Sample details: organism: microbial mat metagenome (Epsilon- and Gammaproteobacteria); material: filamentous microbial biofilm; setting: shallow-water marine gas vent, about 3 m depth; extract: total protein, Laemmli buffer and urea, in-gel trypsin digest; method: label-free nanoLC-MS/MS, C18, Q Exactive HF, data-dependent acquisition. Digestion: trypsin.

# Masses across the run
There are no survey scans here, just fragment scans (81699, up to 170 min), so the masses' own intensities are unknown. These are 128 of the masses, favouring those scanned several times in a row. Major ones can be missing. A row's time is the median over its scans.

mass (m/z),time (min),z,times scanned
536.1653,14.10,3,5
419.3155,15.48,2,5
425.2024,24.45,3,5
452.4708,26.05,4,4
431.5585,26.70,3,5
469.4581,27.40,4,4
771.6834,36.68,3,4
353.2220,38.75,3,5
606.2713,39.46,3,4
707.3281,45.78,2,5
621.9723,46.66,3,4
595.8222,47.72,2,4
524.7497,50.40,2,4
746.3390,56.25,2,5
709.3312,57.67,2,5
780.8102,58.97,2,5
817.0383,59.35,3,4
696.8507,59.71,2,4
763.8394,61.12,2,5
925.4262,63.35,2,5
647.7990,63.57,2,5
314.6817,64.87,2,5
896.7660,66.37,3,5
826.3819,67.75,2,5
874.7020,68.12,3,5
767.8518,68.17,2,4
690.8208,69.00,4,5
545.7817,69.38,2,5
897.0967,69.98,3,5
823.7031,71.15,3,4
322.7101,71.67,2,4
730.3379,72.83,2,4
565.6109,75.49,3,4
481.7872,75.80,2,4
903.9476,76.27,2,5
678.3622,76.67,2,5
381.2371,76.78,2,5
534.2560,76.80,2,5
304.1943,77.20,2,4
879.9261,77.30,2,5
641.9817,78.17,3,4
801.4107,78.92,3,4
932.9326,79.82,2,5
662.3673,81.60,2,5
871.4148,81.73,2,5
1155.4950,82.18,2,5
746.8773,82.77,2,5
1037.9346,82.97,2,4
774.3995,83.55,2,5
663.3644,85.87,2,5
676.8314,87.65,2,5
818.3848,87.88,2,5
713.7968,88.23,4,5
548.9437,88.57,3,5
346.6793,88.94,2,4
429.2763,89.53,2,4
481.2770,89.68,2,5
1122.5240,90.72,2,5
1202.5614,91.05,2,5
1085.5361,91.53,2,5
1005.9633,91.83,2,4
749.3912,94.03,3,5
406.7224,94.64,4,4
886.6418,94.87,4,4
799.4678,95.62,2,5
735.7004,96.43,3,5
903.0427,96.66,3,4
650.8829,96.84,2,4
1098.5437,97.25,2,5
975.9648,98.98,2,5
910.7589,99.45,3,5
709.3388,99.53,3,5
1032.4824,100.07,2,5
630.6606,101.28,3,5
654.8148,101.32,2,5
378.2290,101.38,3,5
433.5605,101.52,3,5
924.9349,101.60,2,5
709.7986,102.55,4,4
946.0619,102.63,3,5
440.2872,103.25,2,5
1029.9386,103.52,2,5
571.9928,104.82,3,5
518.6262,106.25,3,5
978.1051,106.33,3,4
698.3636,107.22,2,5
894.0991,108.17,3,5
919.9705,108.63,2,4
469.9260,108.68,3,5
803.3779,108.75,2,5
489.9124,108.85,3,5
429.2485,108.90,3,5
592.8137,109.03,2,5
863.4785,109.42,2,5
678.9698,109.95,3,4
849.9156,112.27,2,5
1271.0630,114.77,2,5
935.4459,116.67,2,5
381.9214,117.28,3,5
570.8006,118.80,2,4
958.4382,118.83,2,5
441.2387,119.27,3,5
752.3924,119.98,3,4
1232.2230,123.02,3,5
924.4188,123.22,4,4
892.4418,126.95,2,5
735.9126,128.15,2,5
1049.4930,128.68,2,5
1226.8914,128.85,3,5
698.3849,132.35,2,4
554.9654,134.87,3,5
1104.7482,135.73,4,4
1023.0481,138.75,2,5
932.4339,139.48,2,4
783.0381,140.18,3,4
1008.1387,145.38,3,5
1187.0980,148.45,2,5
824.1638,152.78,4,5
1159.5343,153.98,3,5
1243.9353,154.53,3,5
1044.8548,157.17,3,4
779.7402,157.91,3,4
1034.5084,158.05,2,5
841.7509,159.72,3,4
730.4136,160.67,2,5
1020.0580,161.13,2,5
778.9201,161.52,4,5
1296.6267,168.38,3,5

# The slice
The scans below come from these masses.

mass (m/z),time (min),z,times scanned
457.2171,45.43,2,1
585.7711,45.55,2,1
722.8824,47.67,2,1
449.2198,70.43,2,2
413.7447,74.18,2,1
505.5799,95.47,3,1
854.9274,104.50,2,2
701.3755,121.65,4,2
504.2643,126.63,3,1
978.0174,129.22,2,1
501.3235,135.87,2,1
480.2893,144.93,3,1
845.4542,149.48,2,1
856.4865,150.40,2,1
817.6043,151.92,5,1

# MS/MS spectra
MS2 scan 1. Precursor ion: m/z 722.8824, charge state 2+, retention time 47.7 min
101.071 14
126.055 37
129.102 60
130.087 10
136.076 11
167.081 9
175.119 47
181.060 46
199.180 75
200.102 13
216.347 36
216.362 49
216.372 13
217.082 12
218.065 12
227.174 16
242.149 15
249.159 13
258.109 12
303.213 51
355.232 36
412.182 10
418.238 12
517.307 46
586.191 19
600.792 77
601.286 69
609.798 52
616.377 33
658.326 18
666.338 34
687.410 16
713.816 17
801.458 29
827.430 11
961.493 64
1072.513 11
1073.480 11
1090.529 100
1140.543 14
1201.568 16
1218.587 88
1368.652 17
Possible sequences:
- IIQEC[Carbamidomethyl]NAVVDRK | confident
Marked peaks: y9 = 1090.529 | y10 = 1218.587 | y10-H2O++ = 600.792 | a2 = 199.180 | y10-NH3++ = 601.286 | y8 = 961.493 | y1-H2O = 129.102 | y10++ = 609.798 | y2 = 303.213 | y4 = 517.307 | b3 = 355.232 | y11++ = 666.338 | y5 = 616.377 | y7 = 801.458 | b2 = 227.174 | y6 = 687.410 | y10-NH3 = 1201.568 | int IQ = 242.149 | immonium Q = 101.071 | int QE = 258.109 | y3 = 418.238 | y9-H2O = 1072.513 | y1-NH3 = 130.087

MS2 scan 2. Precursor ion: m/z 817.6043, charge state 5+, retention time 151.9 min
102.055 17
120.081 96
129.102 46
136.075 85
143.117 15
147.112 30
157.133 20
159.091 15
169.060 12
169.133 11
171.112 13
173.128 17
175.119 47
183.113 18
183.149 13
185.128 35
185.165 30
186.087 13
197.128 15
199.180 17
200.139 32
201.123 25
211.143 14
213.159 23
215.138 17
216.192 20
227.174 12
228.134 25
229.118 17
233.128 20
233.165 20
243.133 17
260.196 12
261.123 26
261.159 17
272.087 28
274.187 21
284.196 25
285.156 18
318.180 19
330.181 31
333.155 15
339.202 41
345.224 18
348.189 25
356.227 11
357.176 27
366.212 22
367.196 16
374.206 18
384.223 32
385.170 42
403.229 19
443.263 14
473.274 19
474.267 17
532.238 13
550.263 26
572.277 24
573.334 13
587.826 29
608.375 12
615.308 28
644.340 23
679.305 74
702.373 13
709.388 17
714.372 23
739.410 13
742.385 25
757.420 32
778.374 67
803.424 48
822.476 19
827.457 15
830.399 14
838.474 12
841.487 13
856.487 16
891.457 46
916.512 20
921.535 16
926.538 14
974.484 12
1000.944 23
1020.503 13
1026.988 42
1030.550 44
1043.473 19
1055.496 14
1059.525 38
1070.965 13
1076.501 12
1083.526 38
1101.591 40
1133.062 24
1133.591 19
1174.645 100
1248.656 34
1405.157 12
Possible sequences:
- QVGVPYIVIFLN[Deamidated]KEDQLDDEDKEEMLELVEM[Oxidation]EVR picked at isotope +2 | likely
- QVGVPYIVIFLNKEDQ[Deamidated]LDDEDKEEMLELVEM[Oxidation]EVR picked at isotope +2 | unlikely
Marked peaks, assuming the first: immonium F = 120.081 | immonium Y = 136.075 | y5 = 679.305 | y6 = 778.374 | y1 = 175.119 | y7 = 891.457 | b7 = 757.420 | b4 = 384.223 | a2 = 200.139 | y5-CH4SO = 615.308 | int DQL = 357.176 | y4 = 550.263 | b2 = 228.134 | b6 = 644.340 | y6-CH4SO = 714.372 | b4-H2O = 366.212 | y2 = 274.187 | y3 = 403.229 | int VPYI = 473.274 | y9 = 1133.591 | b3 = 285.156 | int PYI = 374.206 | immonium E = 102.055 | b8 = 856.487 | b4-NH3 = 367.196 | y7-CH4SO = 827.457 | b7-H2O = 739.410 | y8 = 1020.503 | b8-H2O = 838.474 | a4 = 356.227

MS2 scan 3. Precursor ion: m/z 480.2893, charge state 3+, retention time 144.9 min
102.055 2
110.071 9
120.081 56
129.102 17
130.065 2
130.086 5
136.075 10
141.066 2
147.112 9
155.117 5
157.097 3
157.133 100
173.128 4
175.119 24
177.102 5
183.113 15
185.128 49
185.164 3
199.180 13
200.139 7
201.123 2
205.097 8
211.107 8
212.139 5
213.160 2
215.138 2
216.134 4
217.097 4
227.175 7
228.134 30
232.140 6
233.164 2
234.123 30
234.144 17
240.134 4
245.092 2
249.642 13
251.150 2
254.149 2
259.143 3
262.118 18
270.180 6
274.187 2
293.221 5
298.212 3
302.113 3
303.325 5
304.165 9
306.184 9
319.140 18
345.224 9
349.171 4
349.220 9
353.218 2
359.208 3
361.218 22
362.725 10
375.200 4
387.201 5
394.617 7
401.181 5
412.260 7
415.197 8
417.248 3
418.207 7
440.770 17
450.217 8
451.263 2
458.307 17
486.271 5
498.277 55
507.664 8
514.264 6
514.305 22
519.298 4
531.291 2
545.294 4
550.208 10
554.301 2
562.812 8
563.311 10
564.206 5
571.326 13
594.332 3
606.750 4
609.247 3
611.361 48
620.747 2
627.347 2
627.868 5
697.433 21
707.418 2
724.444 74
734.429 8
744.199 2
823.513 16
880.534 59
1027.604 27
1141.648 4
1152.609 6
Possible sequences:
- ALIGFGRLPEPLR | confident
Marked peaks: a2 = 157.133 | y7 = 880.534 | immonium F = 120.081 | b2 = 185.128 | y1 = 175.119 | int GFG = 262.118 | y7++ = 440.770 | y10++ = 571.326 | int LI-CO = 199.180 | y6++ = 362.725 | y10-NH3++ 13C = 563.311 | int GF = 205.097 | y10-NH3++ = 562.812 | int LI = 227.175 | y11++ = 627.868 | int GF-CO = 177.102 | b10-NH3++ = 519.298 | int IGFG = 375.200 | y10 = 1141.648 | b3 = 298.212 | immonium E = 102.055

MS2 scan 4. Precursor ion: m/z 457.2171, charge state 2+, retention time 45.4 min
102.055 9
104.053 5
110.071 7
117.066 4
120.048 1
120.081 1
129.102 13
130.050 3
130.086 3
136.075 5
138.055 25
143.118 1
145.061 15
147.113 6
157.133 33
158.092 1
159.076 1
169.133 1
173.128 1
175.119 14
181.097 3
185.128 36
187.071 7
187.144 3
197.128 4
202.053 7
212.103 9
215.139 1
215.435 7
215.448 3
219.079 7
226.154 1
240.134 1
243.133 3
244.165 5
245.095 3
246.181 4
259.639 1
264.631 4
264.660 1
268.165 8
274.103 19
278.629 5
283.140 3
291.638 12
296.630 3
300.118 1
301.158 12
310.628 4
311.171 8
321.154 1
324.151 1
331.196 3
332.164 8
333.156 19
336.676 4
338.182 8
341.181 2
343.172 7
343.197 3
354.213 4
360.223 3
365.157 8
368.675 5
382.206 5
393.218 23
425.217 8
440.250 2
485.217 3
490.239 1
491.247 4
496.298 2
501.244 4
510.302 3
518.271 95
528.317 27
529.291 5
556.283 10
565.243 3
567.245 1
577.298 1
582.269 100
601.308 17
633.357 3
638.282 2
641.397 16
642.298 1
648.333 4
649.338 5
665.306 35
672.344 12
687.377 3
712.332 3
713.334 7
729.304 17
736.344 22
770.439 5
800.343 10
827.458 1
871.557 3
Possible sequences:
- LAM[Oxidation]PM[Oxidation]YR | probable
Marked peaks: y4 = 582.269 | y4-CH4SO = 518.271 | b2 = 185.128 | y5-CH4SO = 665.306 | a2 = 157.133 | y6-CH4SO = 736.344 | y5-CH4SO++ = 333.156 | y5 = 729.304 | y1 = 175.119 | y4++ = 291.638 | y6 = 800.343 | b3-CH4SO = 268.165 | precursor-CH4SO++ = 425.217 | y5++ = 365.157 | b3 = 332.164 | y2 = 338.182 | immonium Y = 136.075 | immonium M = 104.053 | y3 = 485.217 | y4-NH3 = 565.243 | y2-NH3 = 321.154 | y4-CH4SO++ = 259.639 | y1-NH3 = 158.092

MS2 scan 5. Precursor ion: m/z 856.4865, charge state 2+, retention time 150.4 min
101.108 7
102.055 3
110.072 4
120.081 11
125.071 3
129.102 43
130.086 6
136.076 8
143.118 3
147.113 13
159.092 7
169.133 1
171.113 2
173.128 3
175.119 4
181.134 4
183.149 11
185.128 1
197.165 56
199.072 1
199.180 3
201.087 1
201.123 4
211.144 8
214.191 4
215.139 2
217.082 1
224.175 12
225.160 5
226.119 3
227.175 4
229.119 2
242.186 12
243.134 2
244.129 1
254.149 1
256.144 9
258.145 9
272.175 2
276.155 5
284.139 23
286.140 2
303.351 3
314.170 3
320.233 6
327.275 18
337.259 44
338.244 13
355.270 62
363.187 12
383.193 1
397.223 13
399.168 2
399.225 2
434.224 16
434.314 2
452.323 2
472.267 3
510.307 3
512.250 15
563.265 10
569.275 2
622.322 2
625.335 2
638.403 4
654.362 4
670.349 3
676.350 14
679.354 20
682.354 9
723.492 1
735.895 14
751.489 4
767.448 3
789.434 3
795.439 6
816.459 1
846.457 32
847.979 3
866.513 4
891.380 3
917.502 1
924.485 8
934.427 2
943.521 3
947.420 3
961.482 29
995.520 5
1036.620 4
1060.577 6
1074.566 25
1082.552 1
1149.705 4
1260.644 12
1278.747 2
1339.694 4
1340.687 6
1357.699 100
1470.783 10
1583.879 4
Possible sequences:
- KLLPWIDGLLEASEK | confident
Marked peaks: y12 = 1357.699 | b3 = 355.270 | b3-H2O = 337.259 | y1-H2O = 129.102 | y8 = 846.457 | y9 = 961.482 | y10 = 1074.566 | int PW = 284.139 | y12++ = 679.354 | a3 = 327.275 | y4 = 434.224 | int PWID = 512.250 | y13++ = 735.895 | y6 = 676.350 | int LPW = 397.223 | y1 = 147.113 | b3-NH3 = 338.244 | b2 = 242.186 | y11 = 1260.644 | y3 = 363.187 | b2-H2O = 224.175 | int LP-CO = 183.149 | y13 = 1470.783 | y5 = 563.265 | int PW-CO = 256.144 | int PWIDGL = 682.354 | y2-H2O = 258.145 | int LP = 211.144 | a1 = 101.108 | immonium W = 159.092 | y1-NH3 = 130.086 | y12-H2O 13C = 1340.687 | y2 = 276.155 | b2-NH3 = 225.160 | b6 = 751.489 | a2 = 214.191 | b5 = 638.403 | y12-H2O = 1339.694 | int ID-CO = 201.123 | b7 = 866.513 | b9 = 1036.620 | b10 = 1149.705 | int LL = 227.175 | y14 = 1583.879 | int LL-CO = 199.180 | y7 = 789.434 | immonium E = 102.055 | int GL-CO = 143.118 | y12-H2O++ = 670.349 | precursor-NH3++ = 847.979 | int LLPW = 510.307 | int LEA = 314.170 | int PWIDG = 569.275 | b11 = 1278.747 | b4 = 452.323 | int IDG = 286.140 | int GL = 171.113 | b4-H2O = 434.314 | int LE = 243.134 | int IDGL = 399.225 | int LE-CO = 215.139 | int ID = 229.119 | int SE-H2O = 199.072 | int SE = 217.082 | int EA = 201.087 | a6 = 723.492

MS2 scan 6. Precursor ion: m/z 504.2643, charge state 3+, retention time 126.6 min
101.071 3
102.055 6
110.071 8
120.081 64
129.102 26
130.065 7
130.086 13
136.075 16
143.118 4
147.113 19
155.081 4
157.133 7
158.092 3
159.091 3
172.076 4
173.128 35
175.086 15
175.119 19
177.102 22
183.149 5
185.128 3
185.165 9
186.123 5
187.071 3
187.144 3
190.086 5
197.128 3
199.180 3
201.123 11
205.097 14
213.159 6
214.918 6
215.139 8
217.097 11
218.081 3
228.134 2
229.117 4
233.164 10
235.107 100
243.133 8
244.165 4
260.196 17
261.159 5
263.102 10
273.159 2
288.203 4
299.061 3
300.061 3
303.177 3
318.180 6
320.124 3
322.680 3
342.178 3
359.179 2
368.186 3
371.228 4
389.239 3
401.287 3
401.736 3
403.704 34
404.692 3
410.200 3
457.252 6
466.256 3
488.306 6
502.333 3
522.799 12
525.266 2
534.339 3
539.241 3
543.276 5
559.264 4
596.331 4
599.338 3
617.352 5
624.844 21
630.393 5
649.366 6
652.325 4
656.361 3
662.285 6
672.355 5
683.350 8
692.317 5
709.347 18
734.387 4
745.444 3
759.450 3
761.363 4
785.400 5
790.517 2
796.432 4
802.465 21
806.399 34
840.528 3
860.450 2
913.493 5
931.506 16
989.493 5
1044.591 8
Possible sequences:
- DFGFLEGKEVELK | confident
Marked peaks: a2 = 235.107 | immonium F = 120.081 | y1-H2O = 129.102 | y11++ = 624.844 | y7 = 802.465 | y1 = 147.113 | y2 = 260.196 | y8 = 931.506 | y1-NH3 = 130.086 | y9++ = 522.799 | b2 = 263.102 | y9 = 1044.591 | y8-H2O++ = 457.252 | y4 = 488.306 | int GFL = 318.180 | immonium E = 102.055 | y5 = 617.352 | y8-H2O = 913.493 | y10++ = 596.331 | y3-H2O = 371.228 | b3 = 320.124 | y6 = 745.444 | y3 = 389.239 | y5-H2O = 599.338 | y8++ = 466.256 | y7++ = 401.736

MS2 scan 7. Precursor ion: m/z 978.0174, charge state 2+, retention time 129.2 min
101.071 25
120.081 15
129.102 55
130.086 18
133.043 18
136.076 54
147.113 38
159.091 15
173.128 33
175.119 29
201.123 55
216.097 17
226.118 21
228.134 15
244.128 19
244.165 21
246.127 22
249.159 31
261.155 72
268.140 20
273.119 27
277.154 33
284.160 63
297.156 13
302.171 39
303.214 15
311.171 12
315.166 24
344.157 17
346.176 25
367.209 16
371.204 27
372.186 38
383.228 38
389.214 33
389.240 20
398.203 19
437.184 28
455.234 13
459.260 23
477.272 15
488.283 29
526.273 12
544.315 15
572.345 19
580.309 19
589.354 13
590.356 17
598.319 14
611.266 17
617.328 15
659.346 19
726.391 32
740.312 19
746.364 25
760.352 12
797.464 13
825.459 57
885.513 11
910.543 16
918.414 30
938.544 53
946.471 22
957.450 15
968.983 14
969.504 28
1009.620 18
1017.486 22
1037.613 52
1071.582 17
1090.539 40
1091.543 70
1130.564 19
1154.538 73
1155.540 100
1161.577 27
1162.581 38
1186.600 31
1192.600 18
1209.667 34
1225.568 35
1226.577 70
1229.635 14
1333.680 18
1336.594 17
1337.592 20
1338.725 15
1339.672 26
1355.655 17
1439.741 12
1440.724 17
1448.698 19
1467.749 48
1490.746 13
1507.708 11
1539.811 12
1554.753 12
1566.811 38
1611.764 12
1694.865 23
Possible sequences:
- [Gln->pyro-Glu]-QRVPYVVIVGDEEVQNK | confident
Marked peaks: y2 = 261.155 | b7 = 825.459 | y1-H2O = 129.102 | immonium Y = 136.076 | b8 = 938.544 | b9 = 1037.613 | b13 = 1467.749 | y3-NH3 = 372.186 | y1 = 147.113 | b14 = 1566.811 | b11 = 1209.667 | y3 = 389.214 | b6 = 726.391 | y8 = 918.414 | y4 = 488.283 | precursor-NH3++ = 969.504 | y3-H2O = 371.204 | y6 = 746.364 | immonium Q = 101.071 | b15 = 1694.865 | int VPYV = 459.260 | y9 = 1017.486 | b2 = 268.140 | int PYVVI = 572.345 | y10 = 1130.564 | y2-NH3 = 244.128 | a9 = 1009.620 | y1-NH3 = 130.086 | b3 = 367.209 | y5 = 617.328 | y11 = 1229.635 | a7 = 797.464

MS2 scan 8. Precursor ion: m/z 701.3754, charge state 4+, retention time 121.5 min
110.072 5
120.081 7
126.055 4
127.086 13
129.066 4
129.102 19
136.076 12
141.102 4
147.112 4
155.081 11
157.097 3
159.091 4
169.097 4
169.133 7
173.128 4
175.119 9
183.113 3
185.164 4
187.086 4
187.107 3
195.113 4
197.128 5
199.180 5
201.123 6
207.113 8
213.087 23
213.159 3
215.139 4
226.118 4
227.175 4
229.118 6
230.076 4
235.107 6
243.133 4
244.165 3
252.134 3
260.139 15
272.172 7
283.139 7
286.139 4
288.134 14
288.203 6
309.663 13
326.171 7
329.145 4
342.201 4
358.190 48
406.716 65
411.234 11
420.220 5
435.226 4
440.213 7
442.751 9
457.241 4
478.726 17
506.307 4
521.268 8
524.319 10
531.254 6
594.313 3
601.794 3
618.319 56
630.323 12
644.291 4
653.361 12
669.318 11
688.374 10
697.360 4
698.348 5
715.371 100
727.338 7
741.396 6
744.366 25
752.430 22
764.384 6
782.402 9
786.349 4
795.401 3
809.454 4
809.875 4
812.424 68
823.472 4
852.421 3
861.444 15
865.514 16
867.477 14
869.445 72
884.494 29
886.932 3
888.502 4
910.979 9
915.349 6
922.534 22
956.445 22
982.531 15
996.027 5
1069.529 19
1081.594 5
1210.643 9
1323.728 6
Possible sequences:
- TWKDVN[Ammonia-loss]ADLPEVKIEVLGPPPTSGTR | unlikely
Marked peaks: y7 = 715.371 | y9 = 869.445 | y8 = 812.424 | y8++ = 406.716 | y6 = 618.319 | y7++ = 358.190 | b15++ = 861.444 | a2 = 260.139 | y10 = 982.531 | b2 = 288.134 | int GP-CO = 127.086 | y6++ = 309.663 | y13-H2O++ = 653.361 | b5 = 630.323 | int GP = 155.081 | y1 = 175.119 | y12 = 1210.643 | b16++ = 910.979 | y5 = 521.268 | int DLP = 326.171 | int KDVN[Ammonia-loss] = 440.213 | b6 = 727.338 | int DL-CO = 201.123 | b4 = 531.254 | y13 = 1323.728 | int DL = 229.118 | b18++ = 996.027 | y11 = 1081.594 | y4 = 420.220 | y7-NH3 = 698.348 | int IE = 243.133 | y7-H2O = 697.360 | y9++ = 435.226 | int PP = 195.113 | immonium W = 159.091 | int VL-CO = 185.164 | int PTS = 286.139 | int IEV = 342.201 | int IE-CO = 215.139 | y5-H2O++ = 252.134 | int VL = 213.159 | y8-NH3 = 795.401 | y9-NH3 = 852.421

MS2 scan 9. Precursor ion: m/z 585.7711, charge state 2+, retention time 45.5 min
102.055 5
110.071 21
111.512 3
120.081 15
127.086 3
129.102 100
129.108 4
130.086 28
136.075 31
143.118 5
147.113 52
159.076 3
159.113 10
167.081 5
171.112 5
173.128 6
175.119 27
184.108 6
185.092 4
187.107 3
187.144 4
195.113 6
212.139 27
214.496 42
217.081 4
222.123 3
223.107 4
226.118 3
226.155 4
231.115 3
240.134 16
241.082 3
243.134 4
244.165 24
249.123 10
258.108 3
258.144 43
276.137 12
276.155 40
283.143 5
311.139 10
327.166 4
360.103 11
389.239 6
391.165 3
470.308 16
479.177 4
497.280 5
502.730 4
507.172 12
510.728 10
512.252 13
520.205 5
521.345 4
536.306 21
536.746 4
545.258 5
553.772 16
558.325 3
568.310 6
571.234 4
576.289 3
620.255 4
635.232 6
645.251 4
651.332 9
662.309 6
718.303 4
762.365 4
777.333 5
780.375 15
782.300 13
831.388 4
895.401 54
Possible sequences:
- M[Oxidation]KDEDFIEK | confident
Marked peaks: y1-H2O = 129.102 | y1 = 147.113 | y2-H2O = 258.144 | y2 = 276.155 | y1-NH3 = 130.086 | b2-CH4SO = 212.139 | y4 = 536.306 | precursor-CH4SO++ = 553.772 | immonium F = 120.081 | y6 = 780.375 | y8++ = 512.252 | b6 = 782.300 | int DEDF = 507.172 | b2 = 276.137 | int DED = 360.103 | y5 = 651.332 | y3 = 389.239 | b5 = 635.232 | immonium E = 102.055 | b4 = 520.205 | b7-CH4SO = 831.388 | b3-CH4SO = 327.166 | b5-CH4SO = 571.234 | y6-H2O = 762.365 | b6-CH4SO = 718.303 | b3 = 391.165

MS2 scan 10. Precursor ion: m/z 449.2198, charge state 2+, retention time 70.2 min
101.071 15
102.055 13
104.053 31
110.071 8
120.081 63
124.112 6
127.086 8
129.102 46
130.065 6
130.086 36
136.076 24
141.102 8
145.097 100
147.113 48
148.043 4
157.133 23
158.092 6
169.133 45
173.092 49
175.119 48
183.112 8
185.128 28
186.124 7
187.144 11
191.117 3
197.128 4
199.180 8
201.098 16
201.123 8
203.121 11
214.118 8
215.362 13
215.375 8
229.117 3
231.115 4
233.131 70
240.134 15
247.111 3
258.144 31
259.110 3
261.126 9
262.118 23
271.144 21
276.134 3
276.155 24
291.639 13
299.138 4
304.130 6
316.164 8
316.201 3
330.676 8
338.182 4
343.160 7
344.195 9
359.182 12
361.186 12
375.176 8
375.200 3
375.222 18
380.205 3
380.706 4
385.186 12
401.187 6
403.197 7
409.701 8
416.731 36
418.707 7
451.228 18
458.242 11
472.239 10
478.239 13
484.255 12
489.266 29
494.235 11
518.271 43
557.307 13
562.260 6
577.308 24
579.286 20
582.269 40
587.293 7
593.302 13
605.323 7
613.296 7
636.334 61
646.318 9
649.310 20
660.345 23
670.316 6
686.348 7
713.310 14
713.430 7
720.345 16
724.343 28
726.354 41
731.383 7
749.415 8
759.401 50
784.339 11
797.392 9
Against scan 4, the neutral mass is about 15.99 Da lighter. Recurring here: scan 4's b2, y1, y2, y4 and y4++. Shifted by that mass: that scan's y5 to 713.310, y6 to 784.339.
Possible sequences:
- LAMPM[Oxidation]YR | likely
Marked peaks: y1 = 175.119 | y4-CH4SO = 518.271 | y4 = 582.269 | immonium M = 104.053 | b2 = 185.128 | immonium Y = 136.076 | a2 = 157.133 | y5-CH4SO = 649.310 | y6-CH4SO = 720.345 | y5 = 713.310 | y4++ = 291.639 | y6 = 784.339 | y1-NH3 = 158.092 | y2 = 338.182

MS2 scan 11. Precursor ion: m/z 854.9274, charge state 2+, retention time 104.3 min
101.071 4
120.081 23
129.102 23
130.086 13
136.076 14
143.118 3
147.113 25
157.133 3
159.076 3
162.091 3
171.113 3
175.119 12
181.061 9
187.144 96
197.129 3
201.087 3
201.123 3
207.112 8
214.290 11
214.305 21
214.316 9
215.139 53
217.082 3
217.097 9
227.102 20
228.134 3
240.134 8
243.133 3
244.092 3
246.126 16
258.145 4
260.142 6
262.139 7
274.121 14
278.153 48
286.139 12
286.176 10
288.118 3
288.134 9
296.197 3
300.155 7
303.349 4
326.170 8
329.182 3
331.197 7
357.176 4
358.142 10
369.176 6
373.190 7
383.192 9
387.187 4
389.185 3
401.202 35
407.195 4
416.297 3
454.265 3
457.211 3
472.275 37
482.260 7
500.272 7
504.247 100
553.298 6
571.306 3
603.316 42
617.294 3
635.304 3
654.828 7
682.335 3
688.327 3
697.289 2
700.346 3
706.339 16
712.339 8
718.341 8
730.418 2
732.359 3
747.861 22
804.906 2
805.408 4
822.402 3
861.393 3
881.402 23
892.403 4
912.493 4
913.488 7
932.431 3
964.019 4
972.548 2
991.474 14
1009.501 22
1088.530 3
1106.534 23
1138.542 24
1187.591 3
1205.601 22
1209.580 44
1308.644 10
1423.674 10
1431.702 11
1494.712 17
Possible sequences: not identified

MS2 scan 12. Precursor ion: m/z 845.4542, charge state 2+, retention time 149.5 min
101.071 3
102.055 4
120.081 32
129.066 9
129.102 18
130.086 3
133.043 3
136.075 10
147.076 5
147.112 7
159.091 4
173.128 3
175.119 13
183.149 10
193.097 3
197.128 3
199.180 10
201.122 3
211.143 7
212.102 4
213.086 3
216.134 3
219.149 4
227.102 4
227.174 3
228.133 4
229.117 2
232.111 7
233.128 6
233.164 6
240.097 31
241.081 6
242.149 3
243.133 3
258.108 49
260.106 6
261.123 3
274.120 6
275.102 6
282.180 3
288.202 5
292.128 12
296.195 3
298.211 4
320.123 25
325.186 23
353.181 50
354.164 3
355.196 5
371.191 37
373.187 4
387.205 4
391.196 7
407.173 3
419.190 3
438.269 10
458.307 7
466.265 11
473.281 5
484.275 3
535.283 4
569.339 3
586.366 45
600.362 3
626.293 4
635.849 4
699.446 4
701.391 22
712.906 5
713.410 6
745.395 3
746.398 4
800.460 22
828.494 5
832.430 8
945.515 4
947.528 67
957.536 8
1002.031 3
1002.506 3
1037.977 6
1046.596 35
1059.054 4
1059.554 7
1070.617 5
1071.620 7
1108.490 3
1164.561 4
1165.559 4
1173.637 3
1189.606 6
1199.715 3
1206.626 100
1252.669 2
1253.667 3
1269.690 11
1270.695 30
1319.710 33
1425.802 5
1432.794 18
Possible sequences:
- EQLIC[Carbamidomethyl]VFVDQGLLR | possible
- EQIIC[Carbamidomethyl]VFVDQGLLR | possible
Mass alone cannot separate the I and L versions.
Marked peaks, assuming the first: y10 = 1206.626 | y8 = 947.528 | b3-H2O = 353.181 | b2 = 258.108 | y5 = 586.366 | b3 = 371.191 | y9 = 1046.596 | y11 = 1319.710 | immonium F = 120.081 | b2-H2O = 240.097 | y7 = 800.460 | y6 = 701.391 | y12 = 1432.794 | y1 = 175.119 | b4-H2O = 466.265 | int LI-CO = 199.180 | y4 = 458.307 | int C[Carbamidomethyl]V-CO = 232.111 | int C[Carbamidomethyl]V = 260.106 | b2-NH3 = 241.081 | int IC[Carbamidomethyl] = 274.120 | y10-NH3 = 1189.606 | y2 = 288.202 | int LIC[Carbamidomethyl] = 387.205 | int IC[Carbamidomethyl]V = 373.187 | a1 = 102.055 | b5-H2O = 626.293 | immonium C(cam) = 133.043 | int C[Carbamidomethyl]VF = 407.173 | b4 = 484.275 | int LI = 227.174 | int QL = 242.149 | immonium Q = 101.071 | y5-NH3 = 569.339 | b3-NH3 = 354.164

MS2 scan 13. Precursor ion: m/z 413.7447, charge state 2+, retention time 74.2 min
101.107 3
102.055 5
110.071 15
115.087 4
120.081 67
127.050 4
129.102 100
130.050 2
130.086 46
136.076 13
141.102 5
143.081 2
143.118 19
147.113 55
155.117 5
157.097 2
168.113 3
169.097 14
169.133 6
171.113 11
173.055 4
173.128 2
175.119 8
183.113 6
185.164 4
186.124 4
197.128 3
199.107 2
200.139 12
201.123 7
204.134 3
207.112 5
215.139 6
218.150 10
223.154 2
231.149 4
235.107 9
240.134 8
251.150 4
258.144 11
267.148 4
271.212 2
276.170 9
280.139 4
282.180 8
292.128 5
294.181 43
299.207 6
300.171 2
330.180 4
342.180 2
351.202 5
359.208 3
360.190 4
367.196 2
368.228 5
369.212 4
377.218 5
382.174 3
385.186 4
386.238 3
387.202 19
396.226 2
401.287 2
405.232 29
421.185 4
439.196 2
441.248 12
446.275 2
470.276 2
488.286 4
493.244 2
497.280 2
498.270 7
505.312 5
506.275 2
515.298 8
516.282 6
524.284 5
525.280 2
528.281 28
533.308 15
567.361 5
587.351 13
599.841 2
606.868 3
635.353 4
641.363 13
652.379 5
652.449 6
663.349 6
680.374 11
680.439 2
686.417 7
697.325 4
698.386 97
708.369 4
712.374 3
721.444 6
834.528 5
Possible sequences:
- KGISFFK | confident
Marked peaks: y1-H2O = 129.102 | y6 = 698.386 | immonium F = 120.081 | y1 = 147.113 | y1-NH3 = 130.086 | y2 = 294.181 | precursor-NH3++ = 405.232 | y4 = 528.281 | int GI-CO = 143.118 | b5 = 533.308 | b2-NH3 = 169.097 | y5 = 641.363 | y3 = 441.248 | int GIS = 258.144 | b6 = 680.374 | int GI = 171.113 | int SF = 235.107 | y2-H2O = 276.170 | int GIS-H2O = 240.134 | b5-H2O = 515.298 | b3-NH3 = 282.180 | int IS = 201.123 | b3 = 299.207 | int IS-H2O = 183.113 | b5-NH3 = 516.282 | b6-NH3 = 663.349 | a6 = 652.379 | a5 = 505.312 | b4-H2O = 368.228 | int SF-CO = 207.112 | b2 = 186.124 | b4-NH3 = 369.212 | b2-H2O = 168.113 | b4 = 386.238 | a1 = 101.107 | int SFF = 382.174 | a3 = 271.212 | int IS-CO = 173.128

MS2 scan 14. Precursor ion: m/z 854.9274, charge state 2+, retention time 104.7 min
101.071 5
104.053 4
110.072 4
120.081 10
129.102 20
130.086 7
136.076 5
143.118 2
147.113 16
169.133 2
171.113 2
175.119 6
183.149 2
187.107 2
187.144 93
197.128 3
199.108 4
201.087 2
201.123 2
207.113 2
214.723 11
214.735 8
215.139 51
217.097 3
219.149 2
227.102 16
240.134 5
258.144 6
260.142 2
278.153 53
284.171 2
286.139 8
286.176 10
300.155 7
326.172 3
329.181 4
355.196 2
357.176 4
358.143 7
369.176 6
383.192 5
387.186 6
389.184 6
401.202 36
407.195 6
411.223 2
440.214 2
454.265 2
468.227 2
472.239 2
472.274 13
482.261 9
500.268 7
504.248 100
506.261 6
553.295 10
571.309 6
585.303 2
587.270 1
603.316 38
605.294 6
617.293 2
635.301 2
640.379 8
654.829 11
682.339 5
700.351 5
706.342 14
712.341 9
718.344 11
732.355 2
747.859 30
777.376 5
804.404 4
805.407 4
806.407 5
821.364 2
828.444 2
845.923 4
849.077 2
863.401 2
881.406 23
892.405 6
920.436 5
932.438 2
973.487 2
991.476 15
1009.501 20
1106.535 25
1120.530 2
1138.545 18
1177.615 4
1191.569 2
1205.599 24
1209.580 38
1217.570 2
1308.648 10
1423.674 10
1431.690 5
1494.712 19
Possible sequences: unknown

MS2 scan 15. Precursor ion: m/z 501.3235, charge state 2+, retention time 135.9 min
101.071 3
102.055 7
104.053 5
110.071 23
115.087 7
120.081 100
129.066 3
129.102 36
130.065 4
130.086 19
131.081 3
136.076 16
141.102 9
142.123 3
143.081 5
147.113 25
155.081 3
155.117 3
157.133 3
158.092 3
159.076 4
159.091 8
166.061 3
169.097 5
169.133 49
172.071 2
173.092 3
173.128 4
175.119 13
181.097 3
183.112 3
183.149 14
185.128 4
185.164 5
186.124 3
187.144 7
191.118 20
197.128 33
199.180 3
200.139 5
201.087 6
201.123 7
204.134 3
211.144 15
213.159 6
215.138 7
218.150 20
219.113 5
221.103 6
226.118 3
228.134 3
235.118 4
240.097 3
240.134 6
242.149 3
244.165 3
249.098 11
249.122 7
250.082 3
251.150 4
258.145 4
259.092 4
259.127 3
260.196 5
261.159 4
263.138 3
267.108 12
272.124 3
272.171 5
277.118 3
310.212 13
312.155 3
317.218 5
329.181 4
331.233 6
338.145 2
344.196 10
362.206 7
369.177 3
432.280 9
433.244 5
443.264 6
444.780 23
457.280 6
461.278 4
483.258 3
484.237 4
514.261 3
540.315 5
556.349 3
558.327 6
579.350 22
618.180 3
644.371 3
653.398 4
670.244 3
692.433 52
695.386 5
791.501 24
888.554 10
Possible sequences:
- LPVIFTIAK | confident
Marked peaks: immonium F = 120.081 | y6 = 692.433 | int PV-CO = 169.133 | y1-H2O = 129.102 | int PV = 197.128 | y1 = 147.113 | y7 = 791.501 | y8++ = 444.780 | y5 = 579.350 | y2 = 218.150 | y1-NH3 = 130.086 | b2 = 211.144 | a2 = 183.149 | b3 = 310.212 | y8 = 888.554 | int IFT-H2O = 344.196 | y4 = 432.280 | int FT = 249.122 | y2-NH3 = 201.123 | int IFT = 362.206 | int TI-CO = 187.144 | int TI = 215.138 | int PVIFT = 558.327 | int PVIF = 457.280 | y3 = 331.233 | int VI = 213.159 | int FTIA = 433.244 | y2-H2O = 200.139 | int VI-CO = 185.164 | int IA = 185.128 | int VIFT = 461.278 | b6-H2O = 653.398 | int IF = 261.159 | int IA-CO = 157.133

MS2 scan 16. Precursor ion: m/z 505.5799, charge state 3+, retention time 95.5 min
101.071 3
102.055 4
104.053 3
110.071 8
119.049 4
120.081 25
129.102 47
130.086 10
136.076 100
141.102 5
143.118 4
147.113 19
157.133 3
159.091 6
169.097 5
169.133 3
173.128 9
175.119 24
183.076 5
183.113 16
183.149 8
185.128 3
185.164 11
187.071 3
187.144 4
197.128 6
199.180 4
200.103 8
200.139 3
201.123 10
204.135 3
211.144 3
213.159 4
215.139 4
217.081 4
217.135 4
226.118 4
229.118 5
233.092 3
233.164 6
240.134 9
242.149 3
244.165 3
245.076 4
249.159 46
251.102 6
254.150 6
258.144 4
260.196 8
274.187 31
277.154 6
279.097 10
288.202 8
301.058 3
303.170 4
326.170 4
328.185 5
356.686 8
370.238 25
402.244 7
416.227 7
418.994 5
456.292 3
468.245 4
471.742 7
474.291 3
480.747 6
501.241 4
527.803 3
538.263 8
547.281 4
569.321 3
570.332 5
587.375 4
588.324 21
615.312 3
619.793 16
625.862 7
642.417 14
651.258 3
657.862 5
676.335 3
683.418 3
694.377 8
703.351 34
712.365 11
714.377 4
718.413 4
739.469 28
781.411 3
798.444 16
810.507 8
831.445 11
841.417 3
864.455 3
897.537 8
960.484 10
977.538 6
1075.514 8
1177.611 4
Possible sequences:
- YIYDEKDWNIR | confident
Marked peaks: immonium Y = 136.076 | a2 = 249.159 | y5 = 703.351 | y1 = 175.119 | y4 = 588.324 | y9++ = 619.793 | y6 = 831.445 | y7 = 960.484 | y8 = 1075.514 | y8++ = 538.263 | y2 = 288.202 | y7-H2O++ = 471.742 | y3 = 402.244 | y6++ = 416.227 | b2 = 277.154 | immonium W = 159.091 | y7++ = 480.747 | immonium E = 102.055 | y10++ = 676.335
Probably co-isolated: KPIDTDKMIDVLK [z=3] - y1 = 147.113 | y2 = 260.196 | y4 = 474.291 | y5 = 587.375 | y6 = 718.413 | y10 = 1177.611

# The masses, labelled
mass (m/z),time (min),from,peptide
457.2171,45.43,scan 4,LAM[Oxidation]PM[Oxidation]YR
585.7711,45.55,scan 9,M[Oxidation]KDEDFIEK
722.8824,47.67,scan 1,IIQEC[Carbamidomethyl]NAVVDRK
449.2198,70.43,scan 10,LAMPM[Oxidation]YR (uncertain)
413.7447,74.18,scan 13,KGISFFK
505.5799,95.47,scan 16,YIYDEKDWNIR
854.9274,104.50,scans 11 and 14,unlabelled
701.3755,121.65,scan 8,TWKDVN[Ammonia-loss]ADLPEVKIEVLGPPPTSGTR (only a guess)
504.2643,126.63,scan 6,DFGFLEGKEVELK
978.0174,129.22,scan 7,[Gln->pyro-Glu]-QRVPYVVIVGDEEVQNK
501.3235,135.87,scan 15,LPVIFTIAK
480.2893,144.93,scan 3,ALIGFGRLPEPLR
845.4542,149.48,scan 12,EQLIC[Carbamidomethyl]VFVDQGLLR (I or L uncertain)
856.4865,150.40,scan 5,KLLPWIDGLLEASEK
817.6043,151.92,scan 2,QVGVPYIVIFLN[Deamidated]KEDQLDDEDKEEMLELVEM[Oxidation]EVR picked at isotope +2 (uncertain)